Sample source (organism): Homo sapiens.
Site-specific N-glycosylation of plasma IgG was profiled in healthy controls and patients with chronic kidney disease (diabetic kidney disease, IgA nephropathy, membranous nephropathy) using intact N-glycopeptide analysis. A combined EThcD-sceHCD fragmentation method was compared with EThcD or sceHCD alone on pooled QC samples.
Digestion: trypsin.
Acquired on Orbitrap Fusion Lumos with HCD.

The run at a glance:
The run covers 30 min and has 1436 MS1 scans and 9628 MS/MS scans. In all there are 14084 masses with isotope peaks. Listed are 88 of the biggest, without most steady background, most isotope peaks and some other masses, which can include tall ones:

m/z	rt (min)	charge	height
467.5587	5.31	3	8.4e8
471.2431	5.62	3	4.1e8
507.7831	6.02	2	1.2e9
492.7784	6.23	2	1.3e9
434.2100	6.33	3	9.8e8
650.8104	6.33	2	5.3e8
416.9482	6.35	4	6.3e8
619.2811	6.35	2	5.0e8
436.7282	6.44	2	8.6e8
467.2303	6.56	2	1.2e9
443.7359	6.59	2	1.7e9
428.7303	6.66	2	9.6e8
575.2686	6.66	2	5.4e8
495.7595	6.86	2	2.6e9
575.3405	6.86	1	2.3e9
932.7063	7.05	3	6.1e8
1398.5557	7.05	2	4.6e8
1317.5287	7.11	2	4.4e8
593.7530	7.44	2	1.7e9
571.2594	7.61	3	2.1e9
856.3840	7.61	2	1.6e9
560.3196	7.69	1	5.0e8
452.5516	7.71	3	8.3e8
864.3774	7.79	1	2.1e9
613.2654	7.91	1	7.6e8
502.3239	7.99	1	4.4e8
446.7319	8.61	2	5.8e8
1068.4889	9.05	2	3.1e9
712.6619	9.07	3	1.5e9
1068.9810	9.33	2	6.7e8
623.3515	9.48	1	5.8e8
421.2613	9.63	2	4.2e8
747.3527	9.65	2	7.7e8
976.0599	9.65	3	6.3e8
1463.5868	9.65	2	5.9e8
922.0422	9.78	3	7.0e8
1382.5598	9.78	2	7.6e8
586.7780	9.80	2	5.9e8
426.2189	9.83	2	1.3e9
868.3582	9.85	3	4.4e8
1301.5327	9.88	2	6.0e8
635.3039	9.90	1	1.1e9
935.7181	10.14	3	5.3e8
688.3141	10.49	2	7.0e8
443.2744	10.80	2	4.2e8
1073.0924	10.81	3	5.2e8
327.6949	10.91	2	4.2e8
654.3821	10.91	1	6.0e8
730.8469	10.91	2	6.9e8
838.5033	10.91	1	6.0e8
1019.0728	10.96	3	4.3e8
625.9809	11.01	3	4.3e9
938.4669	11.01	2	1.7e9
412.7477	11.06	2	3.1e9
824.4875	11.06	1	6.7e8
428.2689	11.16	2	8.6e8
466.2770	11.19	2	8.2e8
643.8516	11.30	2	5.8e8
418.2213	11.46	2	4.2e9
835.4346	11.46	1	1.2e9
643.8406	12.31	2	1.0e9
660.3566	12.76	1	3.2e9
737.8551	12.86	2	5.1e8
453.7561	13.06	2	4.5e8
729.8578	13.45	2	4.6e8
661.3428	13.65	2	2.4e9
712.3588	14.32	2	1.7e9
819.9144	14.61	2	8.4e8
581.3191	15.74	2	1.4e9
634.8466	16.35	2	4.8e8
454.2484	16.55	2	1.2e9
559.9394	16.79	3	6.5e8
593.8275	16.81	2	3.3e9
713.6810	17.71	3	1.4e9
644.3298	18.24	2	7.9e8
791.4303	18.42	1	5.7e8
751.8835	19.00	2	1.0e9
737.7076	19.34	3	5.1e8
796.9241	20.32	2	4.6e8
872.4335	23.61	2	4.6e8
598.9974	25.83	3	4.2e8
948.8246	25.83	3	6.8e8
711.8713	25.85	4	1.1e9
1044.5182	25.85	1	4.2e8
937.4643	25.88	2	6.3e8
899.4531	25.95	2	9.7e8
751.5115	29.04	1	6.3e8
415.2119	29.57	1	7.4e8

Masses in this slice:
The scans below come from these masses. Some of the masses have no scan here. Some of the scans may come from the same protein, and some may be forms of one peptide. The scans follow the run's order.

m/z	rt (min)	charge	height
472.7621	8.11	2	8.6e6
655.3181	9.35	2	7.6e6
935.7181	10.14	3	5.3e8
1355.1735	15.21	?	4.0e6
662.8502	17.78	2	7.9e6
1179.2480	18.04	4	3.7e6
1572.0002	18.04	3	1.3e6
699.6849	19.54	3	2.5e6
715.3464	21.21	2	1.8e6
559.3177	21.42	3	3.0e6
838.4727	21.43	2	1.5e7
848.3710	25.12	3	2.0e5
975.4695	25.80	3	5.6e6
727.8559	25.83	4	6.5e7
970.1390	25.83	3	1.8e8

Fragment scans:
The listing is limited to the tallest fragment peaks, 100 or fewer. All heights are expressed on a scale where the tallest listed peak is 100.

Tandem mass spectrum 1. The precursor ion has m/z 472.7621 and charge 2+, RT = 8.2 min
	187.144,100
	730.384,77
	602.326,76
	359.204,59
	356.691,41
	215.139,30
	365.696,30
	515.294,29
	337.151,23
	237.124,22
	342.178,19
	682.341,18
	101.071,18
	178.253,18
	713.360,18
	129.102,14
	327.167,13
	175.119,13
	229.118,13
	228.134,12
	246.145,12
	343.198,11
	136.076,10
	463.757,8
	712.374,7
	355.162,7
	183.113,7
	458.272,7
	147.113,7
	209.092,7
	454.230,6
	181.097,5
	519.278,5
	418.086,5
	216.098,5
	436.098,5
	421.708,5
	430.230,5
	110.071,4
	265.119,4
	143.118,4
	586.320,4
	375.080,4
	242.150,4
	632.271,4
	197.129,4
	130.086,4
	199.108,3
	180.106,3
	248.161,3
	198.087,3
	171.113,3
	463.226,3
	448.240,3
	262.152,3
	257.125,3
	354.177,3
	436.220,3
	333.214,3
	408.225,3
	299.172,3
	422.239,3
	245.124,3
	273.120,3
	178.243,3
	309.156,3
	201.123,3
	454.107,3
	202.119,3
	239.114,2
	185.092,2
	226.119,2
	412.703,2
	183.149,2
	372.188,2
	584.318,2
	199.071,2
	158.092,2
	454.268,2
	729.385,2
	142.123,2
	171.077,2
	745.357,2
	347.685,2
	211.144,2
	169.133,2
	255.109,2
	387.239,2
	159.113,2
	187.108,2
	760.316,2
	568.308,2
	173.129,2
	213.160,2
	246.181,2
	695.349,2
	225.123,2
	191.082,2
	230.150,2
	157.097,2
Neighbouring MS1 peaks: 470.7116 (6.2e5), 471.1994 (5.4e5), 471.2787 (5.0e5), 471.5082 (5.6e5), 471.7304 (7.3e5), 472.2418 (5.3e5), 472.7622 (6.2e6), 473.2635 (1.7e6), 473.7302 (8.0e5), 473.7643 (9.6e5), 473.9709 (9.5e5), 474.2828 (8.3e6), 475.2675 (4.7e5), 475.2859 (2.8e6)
First choice: TLQSGVPSR
Match confidence: high
Source protein: Immunoglobulin kappa variable 1-27 (IGKV1-27, A0A075B6S5) (or a close relative)
Annotation: a2+ 187.144, y7+ 730.384, y6+ 602.326, y3+ 359.204, y7-H2O++ 356.691, b2+ 215.139, y7++ 365.696, y5+ 515.294, y3-NH3+ 342.178, Q immonium 101.071, y7-NH3+ 713.360, int. GV-CO 129.102, y1+ 175.119, b3+ 343.198, precursor-H2O++ 463.757, y7-H2O+ 712.374, y4+ 458.272, int. QS 216.098, b4+ 430.230, b6+ 586.320, int. LQ 242.150, b2-H2O+ 197.129, int. QS-H2O 198.087, y2+ 262.152, y8++ 422.239, y2-NH3+ 245.124, int. QSG 273.120, int. PS 185.092, int. QSGV 372.188, y6-H2O+ 584.318, y1-NH3+ 158.092, int. QSG-H2O 255.109, b6-H2O+ 568.308, int. GV 157.097

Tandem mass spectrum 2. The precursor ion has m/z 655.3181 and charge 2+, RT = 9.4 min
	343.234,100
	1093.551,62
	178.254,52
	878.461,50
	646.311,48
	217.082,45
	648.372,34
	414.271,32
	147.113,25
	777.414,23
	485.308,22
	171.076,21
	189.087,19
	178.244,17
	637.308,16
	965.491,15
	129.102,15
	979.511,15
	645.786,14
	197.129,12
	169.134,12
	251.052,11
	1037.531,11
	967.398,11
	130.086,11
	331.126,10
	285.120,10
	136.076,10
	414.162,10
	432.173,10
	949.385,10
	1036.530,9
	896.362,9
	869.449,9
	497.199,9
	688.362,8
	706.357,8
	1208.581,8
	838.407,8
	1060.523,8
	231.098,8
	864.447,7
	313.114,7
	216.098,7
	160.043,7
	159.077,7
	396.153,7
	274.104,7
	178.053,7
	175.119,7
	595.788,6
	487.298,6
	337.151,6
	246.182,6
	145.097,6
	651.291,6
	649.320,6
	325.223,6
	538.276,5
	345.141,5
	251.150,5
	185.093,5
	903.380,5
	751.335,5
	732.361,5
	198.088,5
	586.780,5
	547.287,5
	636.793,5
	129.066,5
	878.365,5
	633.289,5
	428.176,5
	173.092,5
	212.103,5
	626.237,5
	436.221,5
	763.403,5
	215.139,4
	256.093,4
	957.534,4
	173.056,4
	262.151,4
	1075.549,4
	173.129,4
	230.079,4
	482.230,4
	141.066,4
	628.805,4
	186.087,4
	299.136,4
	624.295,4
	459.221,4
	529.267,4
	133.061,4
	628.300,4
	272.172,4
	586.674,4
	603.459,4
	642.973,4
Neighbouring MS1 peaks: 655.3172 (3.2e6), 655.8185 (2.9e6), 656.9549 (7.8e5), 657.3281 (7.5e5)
First choice: no confident match

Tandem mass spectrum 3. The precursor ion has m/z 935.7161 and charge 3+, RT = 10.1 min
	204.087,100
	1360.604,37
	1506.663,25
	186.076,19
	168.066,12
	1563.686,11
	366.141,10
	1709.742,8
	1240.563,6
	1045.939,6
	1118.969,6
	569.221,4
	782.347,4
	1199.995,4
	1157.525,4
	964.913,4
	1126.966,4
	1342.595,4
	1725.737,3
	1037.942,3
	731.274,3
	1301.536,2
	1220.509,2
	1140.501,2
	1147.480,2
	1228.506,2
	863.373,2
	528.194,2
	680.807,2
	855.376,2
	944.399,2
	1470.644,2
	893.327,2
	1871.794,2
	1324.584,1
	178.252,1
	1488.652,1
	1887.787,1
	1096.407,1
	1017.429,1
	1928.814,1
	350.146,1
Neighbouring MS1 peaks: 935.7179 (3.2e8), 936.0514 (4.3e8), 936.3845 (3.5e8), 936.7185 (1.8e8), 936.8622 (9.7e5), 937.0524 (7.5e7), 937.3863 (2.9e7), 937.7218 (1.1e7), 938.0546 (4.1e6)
First choice: no peptide assigned

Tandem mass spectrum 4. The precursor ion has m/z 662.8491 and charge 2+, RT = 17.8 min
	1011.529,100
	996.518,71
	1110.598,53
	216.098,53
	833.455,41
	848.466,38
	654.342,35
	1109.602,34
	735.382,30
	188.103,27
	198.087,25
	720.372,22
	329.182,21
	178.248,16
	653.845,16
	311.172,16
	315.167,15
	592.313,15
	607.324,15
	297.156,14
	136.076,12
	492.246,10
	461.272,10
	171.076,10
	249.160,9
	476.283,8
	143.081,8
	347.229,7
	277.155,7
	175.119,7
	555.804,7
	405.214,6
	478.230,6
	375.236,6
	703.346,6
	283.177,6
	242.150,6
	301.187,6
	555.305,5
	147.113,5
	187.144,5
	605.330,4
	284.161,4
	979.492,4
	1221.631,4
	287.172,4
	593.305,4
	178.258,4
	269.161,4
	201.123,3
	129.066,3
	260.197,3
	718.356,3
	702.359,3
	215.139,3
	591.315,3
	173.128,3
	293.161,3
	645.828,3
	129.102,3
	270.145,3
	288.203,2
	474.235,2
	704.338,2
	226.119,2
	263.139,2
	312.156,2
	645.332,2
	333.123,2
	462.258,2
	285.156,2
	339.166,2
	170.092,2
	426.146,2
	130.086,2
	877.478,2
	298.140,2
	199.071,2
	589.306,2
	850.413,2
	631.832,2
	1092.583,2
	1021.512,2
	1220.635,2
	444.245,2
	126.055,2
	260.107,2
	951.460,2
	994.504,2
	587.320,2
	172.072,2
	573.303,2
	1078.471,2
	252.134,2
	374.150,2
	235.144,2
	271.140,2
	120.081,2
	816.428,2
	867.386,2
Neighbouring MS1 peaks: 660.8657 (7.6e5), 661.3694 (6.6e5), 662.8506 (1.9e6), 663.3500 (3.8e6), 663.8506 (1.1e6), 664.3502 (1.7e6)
First choice: NTLYLQMNSLK
Match confidence: high
Source protein: Immunoglobulin heavy variable 3-15 (IGHV3-15, A0A0B4J1V0)
Annotation: y8+ 996.518, b2+ 216.098, y7+ 833.455, precursor-NH3++ 654.342, y9+ 1109.602, a2+ 188.103, b2-H2O+ 198.087, y6+ 720.372, b3+ 329.182, precursor-H2O++ 653.845, b3-H2O+ 311.172, int. NSL 315.167, y5+ 592.313, int. NSL-H2O 297.156, Y immonium 136.076, b4+ 492.246, y4+ 461.272, int. LY-CO 249.160, y3+ 347.229, int. LY 277.155, y9++ 13C 555.804, int. YLQ 405.214, y6-NH3+ 703.346, int. LQ 242.150, a3+ 301.187, y9++ 555.305, y1+ 147.113, int. TL-CO 187.144, b5+ 605.330, y8-NH3+ 979.492, int. SL 201.123, y2+ 260.197, y6-H2O+ 702.359, int. TL 215.139, int. SL-CO 173.128, y1-H2O+ 129.102, b4-H2O+ 474.235, b3-NH3+ 312.156, int. MNS 333.123, y1-NH3+ 130.086, b2-NH3+ 199.071, y9-NH3+ 1092.583, y4-NH3+ 444.245, int. QM 260.107, b5-H2O+ 587.320, int. QMN 374.150, y7-NH3+ 816.428

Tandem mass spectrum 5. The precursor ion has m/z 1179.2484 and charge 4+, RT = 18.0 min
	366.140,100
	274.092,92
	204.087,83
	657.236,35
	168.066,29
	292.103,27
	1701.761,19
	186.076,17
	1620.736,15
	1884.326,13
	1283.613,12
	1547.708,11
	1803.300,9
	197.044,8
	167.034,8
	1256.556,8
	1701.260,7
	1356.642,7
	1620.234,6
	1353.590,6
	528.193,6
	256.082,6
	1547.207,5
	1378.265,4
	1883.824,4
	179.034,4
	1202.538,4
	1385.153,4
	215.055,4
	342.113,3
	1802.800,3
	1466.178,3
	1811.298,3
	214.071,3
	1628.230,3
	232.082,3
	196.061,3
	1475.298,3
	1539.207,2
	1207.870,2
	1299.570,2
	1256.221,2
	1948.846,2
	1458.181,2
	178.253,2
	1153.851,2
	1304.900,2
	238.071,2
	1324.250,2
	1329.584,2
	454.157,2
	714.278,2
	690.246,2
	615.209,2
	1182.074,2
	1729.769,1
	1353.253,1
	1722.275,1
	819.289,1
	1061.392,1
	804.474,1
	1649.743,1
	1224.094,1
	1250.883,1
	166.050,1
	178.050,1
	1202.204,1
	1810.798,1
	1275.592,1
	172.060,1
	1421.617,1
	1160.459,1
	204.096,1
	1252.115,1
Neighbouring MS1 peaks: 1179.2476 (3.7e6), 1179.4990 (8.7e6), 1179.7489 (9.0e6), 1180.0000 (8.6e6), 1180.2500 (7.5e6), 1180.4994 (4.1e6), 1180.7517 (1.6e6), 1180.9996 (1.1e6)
First choice: LAGKPTHVN[Glycan:HexNAc4Hex5Fuc1NeuAc2]VSVVM[Oxidation]AEVDGTC[Carbamidomethyl]Y
Match confidence: fairly high
Source protein: Isoform 1 of Immunoglobulin heavy constant alpha 1 (IGHA1, P01876-1)
Annotation: HexHexNAc 366.140, NeuAc-H2O 274.092, HexNAc 204.087, HexHexNAcNeuAc 657.236, HexNAc-2H2O 168.066, NeuAc 292.103, HexNAc-H2O 186.076, Y1++ 1283.613, Y4++ 13C 1547.708, Y1+Fuc++ 1356.642, Hex2HexNAc 528.193, Y4++ 1547.207, Y2++ 1385.153, y2+ 342.113, Y3++ 1466.178, Y5++ 1628.230, Y2+Fuc++ 1458.181, y6+ 714.278, y5+ 615.209, Y0++ 1182.074, y9+ 1061.392, b8+ 804.474, y10+ 1160.459

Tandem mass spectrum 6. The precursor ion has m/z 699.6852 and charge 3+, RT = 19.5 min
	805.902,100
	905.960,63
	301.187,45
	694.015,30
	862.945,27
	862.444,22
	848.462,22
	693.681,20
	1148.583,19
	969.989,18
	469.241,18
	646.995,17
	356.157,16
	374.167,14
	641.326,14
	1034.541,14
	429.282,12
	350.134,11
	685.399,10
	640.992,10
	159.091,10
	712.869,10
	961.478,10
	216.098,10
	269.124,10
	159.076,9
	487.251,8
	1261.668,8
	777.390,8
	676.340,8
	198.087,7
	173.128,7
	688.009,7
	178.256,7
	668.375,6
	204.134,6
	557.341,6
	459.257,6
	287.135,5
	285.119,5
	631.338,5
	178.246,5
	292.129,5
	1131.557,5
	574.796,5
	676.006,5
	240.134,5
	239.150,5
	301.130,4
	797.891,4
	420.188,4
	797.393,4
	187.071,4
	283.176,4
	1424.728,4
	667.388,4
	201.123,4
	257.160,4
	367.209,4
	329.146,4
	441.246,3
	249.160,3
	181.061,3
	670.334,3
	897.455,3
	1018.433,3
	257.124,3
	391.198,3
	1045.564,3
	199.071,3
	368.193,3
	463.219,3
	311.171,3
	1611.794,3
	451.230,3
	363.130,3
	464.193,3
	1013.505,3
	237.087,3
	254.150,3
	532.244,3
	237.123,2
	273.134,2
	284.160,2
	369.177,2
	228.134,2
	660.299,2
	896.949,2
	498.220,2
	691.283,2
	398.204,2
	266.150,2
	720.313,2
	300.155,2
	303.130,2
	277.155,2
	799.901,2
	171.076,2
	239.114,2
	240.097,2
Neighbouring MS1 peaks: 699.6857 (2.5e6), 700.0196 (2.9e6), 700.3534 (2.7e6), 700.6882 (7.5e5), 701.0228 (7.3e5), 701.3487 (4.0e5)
First choice: ASQSISSW[Dioxidation]LAWYQQKPGK
Match confidence: medium
Source protein: Immunoglobulin kappa variable 1-5 (IGKV1-5, P01602), if the peptide is right
Annotation: y13++ 805.902, y15++ 905.960, y3+ 301.187, precursor-NH3+++ 694.015, y14++ 13C 862.945, y14++ 862.444, y7+ 848.462, precursor-H2O+++ 693.681, y16++ 969.989, b5-H2O+ 469.241, y16+++ 646.995, b4-H2O+ 356.157, b4+ 374.167, y8+ 1034.541, y4+ 429.282, y6+ 685.399, W immonium 159.091, y16-NH3++ 961.478, int. SQ 216.098, b3-H2O+ 269.124, b2+ 159.076, b5+ 487.251, y17+++ 13C 676.340, int. SQ-H2O 198.087, int. SI-CO 173.128, y6-NH3+ 668.375, y2+ 204.134, y5+ 557.341, a5+ 459.257, b3+ 287.135, int. SQS-H2O 285.119, int. YQ 292.129, y17+++ 676.006, y13-NH3++ 13C 797.891, int. YQQ 420.188, y13-NH3++ 797.393, y3-H2O+ 283.176, int. SI 201.123, int. QK 257.160, y15-NH3++ 897.455, int. QQ 257.124, y17++ 1013.505, y3-NH3+ 284.160, y15-H2O++ 896.949, int. SQS 303.130

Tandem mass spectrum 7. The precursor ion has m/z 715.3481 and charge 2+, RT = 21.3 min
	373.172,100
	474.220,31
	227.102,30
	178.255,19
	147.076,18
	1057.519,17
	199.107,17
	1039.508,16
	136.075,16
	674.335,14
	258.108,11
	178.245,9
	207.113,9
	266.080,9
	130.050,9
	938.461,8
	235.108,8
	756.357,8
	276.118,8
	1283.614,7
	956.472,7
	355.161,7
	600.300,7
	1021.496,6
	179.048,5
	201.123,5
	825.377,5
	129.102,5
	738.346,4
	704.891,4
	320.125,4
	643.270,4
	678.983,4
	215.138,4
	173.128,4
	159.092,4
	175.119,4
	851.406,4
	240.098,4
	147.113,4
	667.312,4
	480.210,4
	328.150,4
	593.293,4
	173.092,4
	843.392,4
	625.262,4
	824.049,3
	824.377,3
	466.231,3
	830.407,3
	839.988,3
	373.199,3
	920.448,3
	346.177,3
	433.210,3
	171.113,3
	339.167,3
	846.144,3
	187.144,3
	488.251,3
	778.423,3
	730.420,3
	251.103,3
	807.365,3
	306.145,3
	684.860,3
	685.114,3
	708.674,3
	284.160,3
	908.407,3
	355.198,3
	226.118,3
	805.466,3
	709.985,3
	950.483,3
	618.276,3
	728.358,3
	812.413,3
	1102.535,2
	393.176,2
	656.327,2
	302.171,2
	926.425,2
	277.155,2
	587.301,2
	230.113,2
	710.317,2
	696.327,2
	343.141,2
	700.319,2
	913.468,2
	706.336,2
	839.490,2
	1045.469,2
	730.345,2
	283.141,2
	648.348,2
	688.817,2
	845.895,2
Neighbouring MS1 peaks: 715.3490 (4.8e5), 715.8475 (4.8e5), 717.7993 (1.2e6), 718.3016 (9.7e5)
First choice: YAASSYLSLTPEQ
Match confidence: high
Source protein: Immunoglobulin lambda constant 2 (IGLC2, P0DOY2) (or a close relative)
Annotation: y3+ 373.172, y4+ 474.220, int. PE 227.102, y1+ 147.076, b10+ 1057.519, int. TP 199.107, b10-H2O+ 1039.508, Y immonium 136.075, y6+ 674.335, y2-H2O+ 258.108, a2+ 207.113, y1-NH3+ 130.050, b9-H2O+ 938.461, b2+ 235.108, b7+ 756.357, y2+ 276.118, b12+ 1283.614, b9+ 956.472, y3-H2O+ 355.161, int. LS 201.123, b8-H2O+ 825.377, b7-H2O+ 738.346, b6+ 643.270, int. LT 215.138, int. LS-CO 173.128, b5+ 480.210, int. TPE 328.150, b8+ 843.392, b6-H2O+ 625.262, int. TP-CO 171.113, int. LT-CO 187.144, int. SY 251.103, b3+ 306.145, int. SLT-H2O 284.160, y8+ 950.483, a7+ 728.358, b4+ 393.176, y6-H2O+ 656.327, int. SLT 302.171, int. YL 277.155, y5+ 587.301, int. AAS 230.113, precursor-H2O++ 706.336

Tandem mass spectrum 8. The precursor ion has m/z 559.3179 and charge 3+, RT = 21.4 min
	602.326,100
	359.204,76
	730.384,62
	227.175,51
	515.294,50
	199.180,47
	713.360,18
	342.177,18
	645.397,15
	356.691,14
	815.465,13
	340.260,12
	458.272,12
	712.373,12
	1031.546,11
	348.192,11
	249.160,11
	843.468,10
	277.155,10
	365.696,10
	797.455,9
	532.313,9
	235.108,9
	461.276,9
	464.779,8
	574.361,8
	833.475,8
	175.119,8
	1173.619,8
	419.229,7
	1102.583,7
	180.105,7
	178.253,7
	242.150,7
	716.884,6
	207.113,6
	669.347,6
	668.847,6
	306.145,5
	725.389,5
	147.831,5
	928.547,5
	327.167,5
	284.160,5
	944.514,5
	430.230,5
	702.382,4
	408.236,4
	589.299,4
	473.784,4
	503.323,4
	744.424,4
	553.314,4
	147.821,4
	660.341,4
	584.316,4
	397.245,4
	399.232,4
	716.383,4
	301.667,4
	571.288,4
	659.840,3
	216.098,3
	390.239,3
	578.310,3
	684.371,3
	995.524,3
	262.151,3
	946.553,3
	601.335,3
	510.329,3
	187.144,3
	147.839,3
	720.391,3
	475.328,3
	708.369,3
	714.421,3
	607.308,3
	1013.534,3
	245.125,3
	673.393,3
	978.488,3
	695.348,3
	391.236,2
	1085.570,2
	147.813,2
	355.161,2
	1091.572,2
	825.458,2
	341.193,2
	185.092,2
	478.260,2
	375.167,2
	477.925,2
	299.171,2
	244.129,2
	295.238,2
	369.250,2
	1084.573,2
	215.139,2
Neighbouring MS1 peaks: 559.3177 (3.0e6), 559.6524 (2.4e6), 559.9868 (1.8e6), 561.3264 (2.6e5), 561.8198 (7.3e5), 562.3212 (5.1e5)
Against scan 1, this peptide measures about 731.42 Da heavier. Recurring here: scan 1's y1+, y2+, y3+, y4+, y5+, y6+, y7+ and y7++. Shifted by that mass: that scan's b2+ to 946.553 (b9+ here).
First choice: LLIYAASTLQSGVPSR
Match confidence: high
Source protein: Immunoglobulin kappa variable 1-27 (IGKV1-27, A0A075B6S5) (or a close relative)
Annotation: y6+ 602.326, y3+ 359.204, y7+ 730.384, b2+ 227.175, y5+ 515.294, a2+ 199.180, y7-NH3+ 713.360, y3-NH3+ 342.177, b6+ 645.397, y7-H2O++ 356.691, b8-H2O+ 815.465, b3+ 340.260, y4+ 458.272, y7-H2O+ 712.373, y10+ 1031.546, int. IYA 348.192, int. IY-CO 249.160, y8+ 843.468, int. IY 277.155, y7++ 365.696, int. YA 235.108, int. LIYA 461.276, b5+ 574.361, b8+ 833.475, y1+ 175.119, y12+ 1173.619, int. IYAA 419.229, y11+ 1102.583, y3++ 180.105, int. LQ 242.150, int. YA-CO 207.113, y13++ 13C 669.347, y13++ 668.847, int. YAA 306.145, y14++ 725.389, b9-H2O+ 928.547, int. VPS 284.160, y9+ 944.514, int. STLQ 430.230, b4+ 503.323, precursor-H2O+++ 553.314, y13-H2O++ 13C 660.341, y6-H2O+ 584.316, y14-H2O++ 716.383, y6++ 301.667, y13-H2O++ 659.840, int. QS 216.098, int. LIY 390.239, y12-H2O++ 578.310, y2+ 262.151, b9+ 946.553, int. TL-CO 187.144, a4+ 475.328, b7-H2O+ 714.421, y10-H2O+ 1013.534, y2-NH3+ 245.125, y11-H2O+ 13C 1085.570, y8-H2O+ 825.458, y3-H2O+ 341.193, int. PS 185.092, int. SGV 244.129, y11-H2O+ 1084.573, int. TL 215.139

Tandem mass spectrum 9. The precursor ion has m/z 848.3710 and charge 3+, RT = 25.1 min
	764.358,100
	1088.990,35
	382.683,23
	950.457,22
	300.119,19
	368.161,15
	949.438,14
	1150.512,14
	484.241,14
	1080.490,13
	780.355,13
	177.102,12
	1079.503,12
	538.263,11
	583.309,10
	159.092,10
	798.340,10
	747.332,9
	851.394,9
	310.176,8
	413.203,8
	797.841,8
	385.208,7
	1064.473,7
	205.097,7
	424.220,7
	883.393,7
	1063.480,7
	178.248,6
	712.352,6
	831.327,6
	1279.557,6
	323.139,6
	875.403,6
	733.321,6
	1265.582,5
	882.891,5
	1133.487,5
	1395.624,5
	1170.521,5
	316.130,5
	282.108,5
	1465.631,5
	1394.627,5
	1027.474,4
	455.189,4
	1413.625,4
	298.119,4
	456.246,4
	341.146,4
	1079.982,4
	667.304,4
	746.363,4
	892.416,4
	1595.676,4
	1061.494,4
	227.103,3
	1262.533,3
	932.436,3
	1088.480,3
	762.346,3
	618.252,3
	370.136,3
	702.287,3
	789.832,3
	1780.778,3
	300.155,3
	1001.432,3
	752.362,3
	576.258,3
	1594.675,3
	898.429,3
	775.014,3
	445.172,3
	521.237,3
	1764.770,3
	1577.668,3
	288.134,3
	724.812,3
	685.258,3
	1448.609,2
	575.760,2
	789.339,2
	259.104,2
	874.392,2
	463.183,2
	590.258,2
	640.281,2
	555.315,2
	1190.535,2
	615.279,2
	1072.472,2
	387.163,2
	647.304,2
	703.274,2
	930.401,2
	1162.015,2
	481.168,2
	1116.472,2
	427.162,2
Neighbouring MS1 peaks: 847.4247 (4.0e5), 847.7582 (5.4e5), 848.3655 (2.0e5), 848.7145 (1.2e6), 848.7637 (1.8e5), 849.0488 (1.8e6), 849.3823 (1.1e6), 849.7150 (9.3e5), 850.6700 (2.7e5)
First choice: unknown

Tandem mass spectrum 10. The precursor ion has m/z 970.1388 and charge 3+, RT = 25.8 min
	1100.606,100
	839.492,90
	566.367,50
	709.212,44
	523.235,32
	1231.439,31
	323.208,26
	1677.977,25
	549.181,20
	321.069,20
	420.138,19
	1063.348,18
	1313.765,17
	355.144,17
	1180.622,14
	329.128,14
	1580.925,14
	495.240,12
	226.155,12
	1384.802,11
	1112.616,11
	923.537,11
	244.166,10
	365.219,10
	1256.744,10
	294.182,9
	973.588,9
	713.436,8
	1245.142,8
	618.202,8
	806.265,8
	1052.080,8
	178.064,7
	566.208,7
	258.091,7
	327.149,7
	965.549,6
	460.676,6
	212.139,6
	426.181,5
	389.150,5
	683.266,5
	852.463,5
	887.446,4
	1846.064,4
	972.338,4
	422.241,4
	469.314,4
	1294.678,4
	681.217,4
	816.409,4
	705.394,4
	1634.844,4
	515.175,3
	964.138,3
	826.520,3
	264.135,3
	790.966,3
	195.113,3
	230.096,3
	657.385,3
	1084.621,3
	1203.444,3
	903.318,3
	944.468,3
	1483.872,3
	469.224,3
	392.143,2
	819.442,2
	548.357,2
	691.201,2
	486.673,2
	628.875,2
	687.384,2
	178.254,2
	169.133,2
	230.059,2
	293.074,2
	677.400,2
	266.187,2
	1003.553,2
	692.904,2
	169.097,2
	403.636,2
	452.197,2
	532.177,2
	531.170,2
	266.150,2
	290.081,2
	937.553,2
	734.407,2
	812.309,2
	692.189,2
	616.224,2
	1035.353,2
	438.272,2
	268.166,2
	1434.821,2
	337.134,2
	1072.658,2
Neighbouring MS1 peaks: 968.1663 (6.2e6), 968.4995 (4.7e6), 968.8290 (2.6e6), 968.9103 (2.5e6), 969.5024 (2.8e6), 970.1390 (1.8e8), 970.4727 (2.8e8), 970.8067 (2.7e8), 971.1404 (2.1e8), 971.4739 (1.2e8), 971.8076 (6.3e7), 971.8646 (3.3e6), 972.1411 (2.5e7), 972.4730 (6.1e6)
First choice: C[Carbamidomethyl]C[Carbamidomethyl]VEC[Carbamidomethyl]PPC[Carbamidomethyl]PAPPVAGPSVFLFPPKPK
Match confidence: high
Source protein: Immunoglobulin heavy constant gamma 2 (IGHG2, P01859)
Annotation: y21++ 1100.606, y16++ 839.492, y5+ 566.367, b5+ 709.212, int. PPC[Carbamidomethyl]PA 523.235, b10+ 1231.439, int. PPK 323.208, y16+ 1677.977, b4+ 549.181, b2+ 321.069, b3+ 420.138, b8+ 1063.348, y12+ 1313.765, int. C[Carbamidomethyl]PP 355.144, y22++ 1180.622, int. C[Carbamidomethyl]PA 329.128, y15+ 1580.925, y2-H2O+ 226.155, y13+ 1384.802, y18++ 923.537, y2+ 244.166, int. APPV 365.219, y11+ 1256.744, int. PPV 294.182, y8+ 973.588, y6+ 713.436, y23++ 1245.142, b6+ 806.265, y20++ 1052.080, int. C[Carbamidomethyl]P 258.091, int. PC[Carbamidomethyl]PA 426.181, int. C[Carbamidomethyl]VE 389.150, y18+ 1846.064, int. PPVAG 422.241, y4+ 469.314, y24++ 1294.678, a5+ 681.217, int. C[Carbamidomethyl]PPC[Carbamidomethyl] 515.175, precursor-H2O+++ 964.138, y7+ 826.520, y15++ 790.966, int. PP 195.113, int. C[Carbamidomethyl]P-CO 230.096, y12++ 657.385, a10+ 1203.444, b7+ 903.318, y14+ 1483.872, a3+ 392.143, b5-H2O+ 691.201, y11++ 628.875, a2+ 293.074, y19++ 1003.553, y13++ 692.904, int. PA 169.097, int. PPC[Carbamidomethyl]P 452.197, b4-H2O+ 531.170, int. PAP 266.150, int. EC[Carbamidomethyl] 290.081, a8+ 1035.353, int. PVA 268.166, y9+ 1072.658

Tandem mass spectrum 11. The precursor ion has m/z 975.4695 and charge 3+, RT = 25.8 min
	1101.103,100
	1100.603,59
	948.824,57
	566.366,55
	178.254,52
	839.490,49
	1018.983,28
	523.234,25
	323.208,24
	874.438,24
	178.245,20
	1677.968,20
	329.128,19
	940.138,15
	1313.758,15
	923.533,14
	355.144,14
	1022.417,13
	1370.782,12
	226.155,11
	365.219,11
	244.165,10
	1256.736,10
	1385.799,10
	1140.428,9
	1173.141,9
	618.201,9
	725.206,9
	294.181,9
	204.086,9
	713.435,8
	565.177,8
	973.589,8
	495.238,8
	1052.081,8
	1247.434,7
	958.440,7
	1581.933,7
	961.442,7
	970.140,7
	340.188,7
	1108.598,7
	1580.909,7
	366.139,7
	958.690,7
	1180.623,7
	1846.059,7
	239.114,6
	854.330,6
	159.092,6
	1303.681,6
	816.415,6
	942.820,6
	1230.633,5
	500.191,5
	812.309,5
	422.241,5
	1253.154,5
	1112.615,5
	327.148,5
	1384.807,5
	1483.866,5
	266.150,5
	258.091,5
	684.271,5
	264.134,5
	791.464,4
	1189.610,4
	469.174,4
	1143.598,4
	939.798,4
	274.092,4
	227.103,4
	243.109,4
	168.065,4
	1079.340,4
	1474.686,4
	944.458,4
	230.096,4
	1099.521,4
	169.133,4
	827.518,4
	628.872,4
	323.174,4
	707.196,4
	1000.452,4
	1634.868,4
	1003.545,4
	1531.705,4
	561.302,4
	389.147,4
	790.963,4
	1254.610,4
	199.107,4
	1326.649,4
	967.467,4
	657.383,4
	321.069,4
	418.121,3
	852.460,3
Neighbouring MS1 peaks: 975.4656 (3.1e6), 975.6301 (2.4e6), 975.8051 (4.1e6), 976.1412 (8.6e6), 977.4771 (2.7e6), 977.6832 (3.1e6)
First choice: no reliable match

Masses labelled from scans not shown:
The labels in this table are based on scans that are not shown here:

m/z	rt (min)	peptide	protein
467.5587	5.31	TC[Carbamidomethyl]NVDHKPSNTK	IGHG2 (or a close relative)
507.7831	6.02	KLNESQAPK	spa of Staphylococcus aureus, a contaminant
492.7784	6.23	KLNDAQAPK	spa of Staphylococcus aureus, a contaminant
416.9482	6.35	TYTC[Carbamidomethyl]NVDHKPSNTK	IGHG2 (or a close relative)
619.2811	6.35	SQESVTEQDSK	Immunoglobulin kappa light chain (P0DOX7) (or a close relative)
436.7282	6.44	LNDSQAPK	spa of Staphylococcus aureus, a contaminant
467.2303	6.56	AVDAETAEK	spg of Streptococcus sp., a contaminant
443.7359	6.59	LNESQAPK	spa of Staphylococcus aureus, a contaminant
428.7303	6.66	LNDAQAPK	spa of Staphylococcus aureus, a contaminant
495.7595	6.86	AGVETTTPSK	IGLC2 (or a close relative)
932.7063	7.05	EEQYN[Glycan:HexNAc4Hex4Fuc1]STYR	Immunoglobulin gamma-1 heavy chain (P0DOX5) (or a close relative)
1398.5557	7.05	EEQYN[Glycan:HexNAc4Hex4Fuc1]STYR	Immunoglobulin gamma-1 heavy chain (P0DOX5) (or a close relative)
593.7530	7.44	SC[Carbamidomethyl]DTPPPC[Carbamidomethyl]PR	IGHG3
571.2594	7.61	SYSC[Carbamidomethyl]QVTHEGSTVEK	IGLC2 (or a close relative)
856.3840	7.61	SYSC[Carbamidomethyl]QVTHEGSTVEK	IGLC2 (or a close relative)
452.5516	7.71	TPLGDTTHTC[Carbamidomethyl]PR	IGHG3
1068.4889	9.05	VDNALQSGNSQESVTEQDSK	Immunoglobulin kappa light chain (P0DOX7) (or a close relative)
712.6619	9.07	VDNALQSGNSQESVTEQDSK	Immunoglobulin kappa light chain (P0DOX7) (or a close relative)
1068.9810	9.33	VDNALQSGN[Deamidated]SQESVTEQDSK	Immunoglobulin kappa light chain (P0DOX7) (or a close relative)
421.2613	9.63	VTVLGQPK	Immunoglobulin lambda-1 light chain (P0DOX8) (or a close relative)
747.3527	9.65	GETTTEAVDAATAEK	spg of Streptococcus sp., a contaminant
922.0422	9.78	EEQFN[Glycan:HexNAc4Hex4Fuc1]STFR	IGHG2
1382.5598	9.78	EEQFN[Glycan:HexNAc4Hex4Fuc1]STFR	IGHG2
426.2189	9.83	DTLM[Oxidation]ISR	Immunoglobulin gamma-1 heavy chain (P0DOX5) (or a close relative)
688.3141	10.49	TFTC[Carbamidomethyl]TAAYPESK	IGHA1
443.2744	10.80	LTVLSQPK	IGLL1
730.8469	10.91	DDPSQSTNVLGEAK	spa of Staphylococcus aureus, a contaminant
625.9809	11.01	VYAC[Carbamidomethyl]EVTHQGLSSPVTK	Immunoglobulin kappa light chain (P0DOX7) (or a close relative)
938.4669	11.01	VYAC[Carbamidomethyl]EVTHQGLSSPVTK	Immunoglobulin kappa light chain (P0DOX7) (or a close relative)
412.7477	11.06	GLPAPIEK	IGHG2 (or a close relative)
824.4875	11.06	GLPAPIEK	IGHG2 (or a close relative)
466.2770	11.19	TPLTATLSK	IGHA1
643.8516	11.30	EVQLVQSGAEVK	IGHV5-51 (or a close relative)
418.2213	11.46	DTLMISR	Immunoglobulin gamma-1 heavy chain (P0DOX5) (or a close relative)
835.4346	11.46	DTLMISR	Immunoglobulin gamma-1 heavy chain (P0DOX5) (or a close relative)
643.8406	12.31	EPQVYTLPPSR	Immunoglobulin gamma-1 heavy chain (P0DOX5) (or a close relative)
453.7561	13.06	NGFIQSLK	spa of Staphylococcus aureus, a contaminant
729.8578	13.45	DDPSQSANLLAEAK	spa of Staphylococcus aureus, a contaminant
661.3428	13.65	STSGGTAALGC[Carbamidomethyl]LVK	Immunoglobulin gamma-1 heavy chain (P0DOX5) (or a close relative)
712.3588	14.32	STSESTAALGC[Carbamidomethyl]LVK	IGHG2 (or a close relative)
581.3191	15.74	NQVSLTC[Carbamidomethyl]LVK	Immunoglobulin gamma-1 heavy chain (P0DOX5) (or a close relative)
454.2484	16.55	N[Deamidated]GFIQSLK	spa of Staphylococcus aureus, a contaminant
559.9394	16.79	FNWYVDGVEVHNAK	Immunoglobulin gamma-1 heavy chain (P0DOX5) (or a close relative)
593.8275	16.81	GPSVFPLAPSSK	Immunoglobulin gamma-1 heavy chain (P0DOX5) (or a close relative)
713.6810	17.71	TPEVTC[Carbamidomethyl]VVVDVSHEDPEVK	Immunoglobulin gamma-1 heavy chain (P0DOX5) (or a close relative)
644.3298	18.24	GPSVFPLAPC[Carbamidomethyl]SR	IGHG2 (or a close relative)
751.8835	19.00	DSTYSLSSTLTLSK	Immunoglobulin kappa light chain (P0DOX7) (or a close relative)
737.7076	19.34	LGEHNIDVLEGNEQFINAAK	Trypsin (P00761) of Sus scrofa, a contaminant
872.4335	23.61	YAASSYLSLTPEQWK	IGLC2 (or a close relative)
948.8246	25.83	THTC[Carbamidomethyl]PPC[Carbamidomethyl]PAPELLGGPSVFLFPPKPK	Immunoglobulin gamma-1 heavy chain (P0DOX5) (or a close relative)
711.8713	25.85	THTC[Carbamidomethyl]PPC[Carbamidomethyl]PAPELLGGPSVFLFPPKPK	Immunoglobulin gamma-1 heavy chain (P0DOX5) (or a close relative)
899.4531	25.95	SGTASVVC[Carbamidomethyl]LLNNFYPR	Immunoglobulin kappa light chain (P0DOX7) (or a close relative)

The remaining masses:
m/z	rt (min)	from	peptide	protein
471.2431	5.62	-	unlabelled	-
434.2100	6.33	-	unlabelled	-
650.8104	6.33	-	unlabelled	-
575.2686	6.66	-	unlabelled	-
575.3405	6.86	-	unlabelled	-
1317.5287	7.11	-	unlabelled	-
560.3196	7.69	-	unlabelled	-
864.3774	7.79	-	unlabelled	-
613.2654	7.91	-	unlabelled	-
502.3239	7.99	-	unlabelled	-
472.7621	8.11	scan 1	TLQSGVPSR	IGKV1-27 (or a close relative)
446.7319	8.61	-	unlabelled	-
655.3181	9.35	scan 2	unlabelled	-
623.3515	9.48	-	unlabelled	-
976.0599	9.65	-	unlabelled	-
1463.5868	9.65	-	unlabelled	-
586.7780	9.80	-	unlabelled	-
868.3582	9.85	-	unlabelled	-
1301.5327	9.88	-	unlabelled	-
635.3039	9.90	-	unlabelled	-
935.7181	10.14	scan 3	unlabelled	-
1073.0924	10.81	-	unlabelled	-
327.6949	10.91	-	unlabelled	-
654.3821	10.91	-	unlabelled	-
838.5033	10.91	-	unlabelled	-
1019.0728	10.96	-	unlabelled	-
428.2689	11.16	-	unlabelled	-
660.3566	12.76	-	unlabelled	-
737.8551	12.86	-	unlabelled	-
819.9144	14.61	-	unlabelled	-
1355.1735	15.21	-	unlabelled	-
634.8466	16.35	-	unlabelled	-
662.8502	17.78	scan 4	NTLYLQMNSLK	IGHV3-15
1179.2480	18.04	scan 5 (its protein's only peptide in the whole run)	LAGKPTHVN[Glycan:HexNAc4Hex5Fuc1NeuAc2]VSVVM[Oxidation]AEVDGTC[Carbamidomethyl]Y	IGHA1 (rests on one peptide)
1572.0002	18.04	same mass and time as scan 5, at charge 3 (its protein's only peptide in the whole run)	LAGKPTHVN[Glycan:HexNAc4Hex5Fuc1NeuAc2]VSVVM[Oxidation]AEVDGTC[Carbamidomethyl]Y	IGHA1 (rests on one peptide)
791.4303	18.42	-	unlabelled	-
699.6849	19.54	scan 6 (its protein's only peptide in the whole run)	ASQSISSW[Dioxidation]LAWYQQKPGK (uncertain)	IGKV1-5, if the peptide is right (rests on one peptide)
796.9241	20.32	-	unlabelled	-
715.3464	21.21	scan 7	YAASSYLSLTPEQ	IGLC2 (or a close relative)
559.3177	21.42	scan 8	LLIYAASTLQSGVPSR	IGKV1-27 (or a close relative)
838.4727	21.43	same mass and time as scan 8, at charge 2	LLIYAASTLQSGVPSR	IGKV1-27 (or a close relative)
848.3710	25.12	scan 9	unlabelled	-
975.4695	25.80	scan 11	unlabelled	-
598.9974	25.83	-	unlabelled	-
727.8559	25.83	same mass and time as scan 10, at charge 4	C[Carbamidomethyl]C[Carbamidomethyl]VEC[Carbamidomethyl]PPC[Carbamidomethyl]PAPPVAGPSVFLFPPKPK	IGHG2
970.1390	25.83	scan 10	C[Carbamidomethyl]C[Carbamidomethyl]VEC[Carbamidomethyl]PPC[Carbamidomethyl]PAPPVAGPSVFLFPPKPK	IGHG2
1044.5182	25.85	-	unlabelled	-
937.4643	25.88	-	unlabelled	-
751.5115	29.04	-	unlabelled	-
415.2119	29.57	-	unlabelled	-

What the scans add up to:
- Scans 1 and 8: 2 peptides of Immunoglobulin kappa variable 1-27 (IGKV1-27, A0A075B6S5). These scans cover residues 68-83 of its 117 residues. Each could also come from a close relative.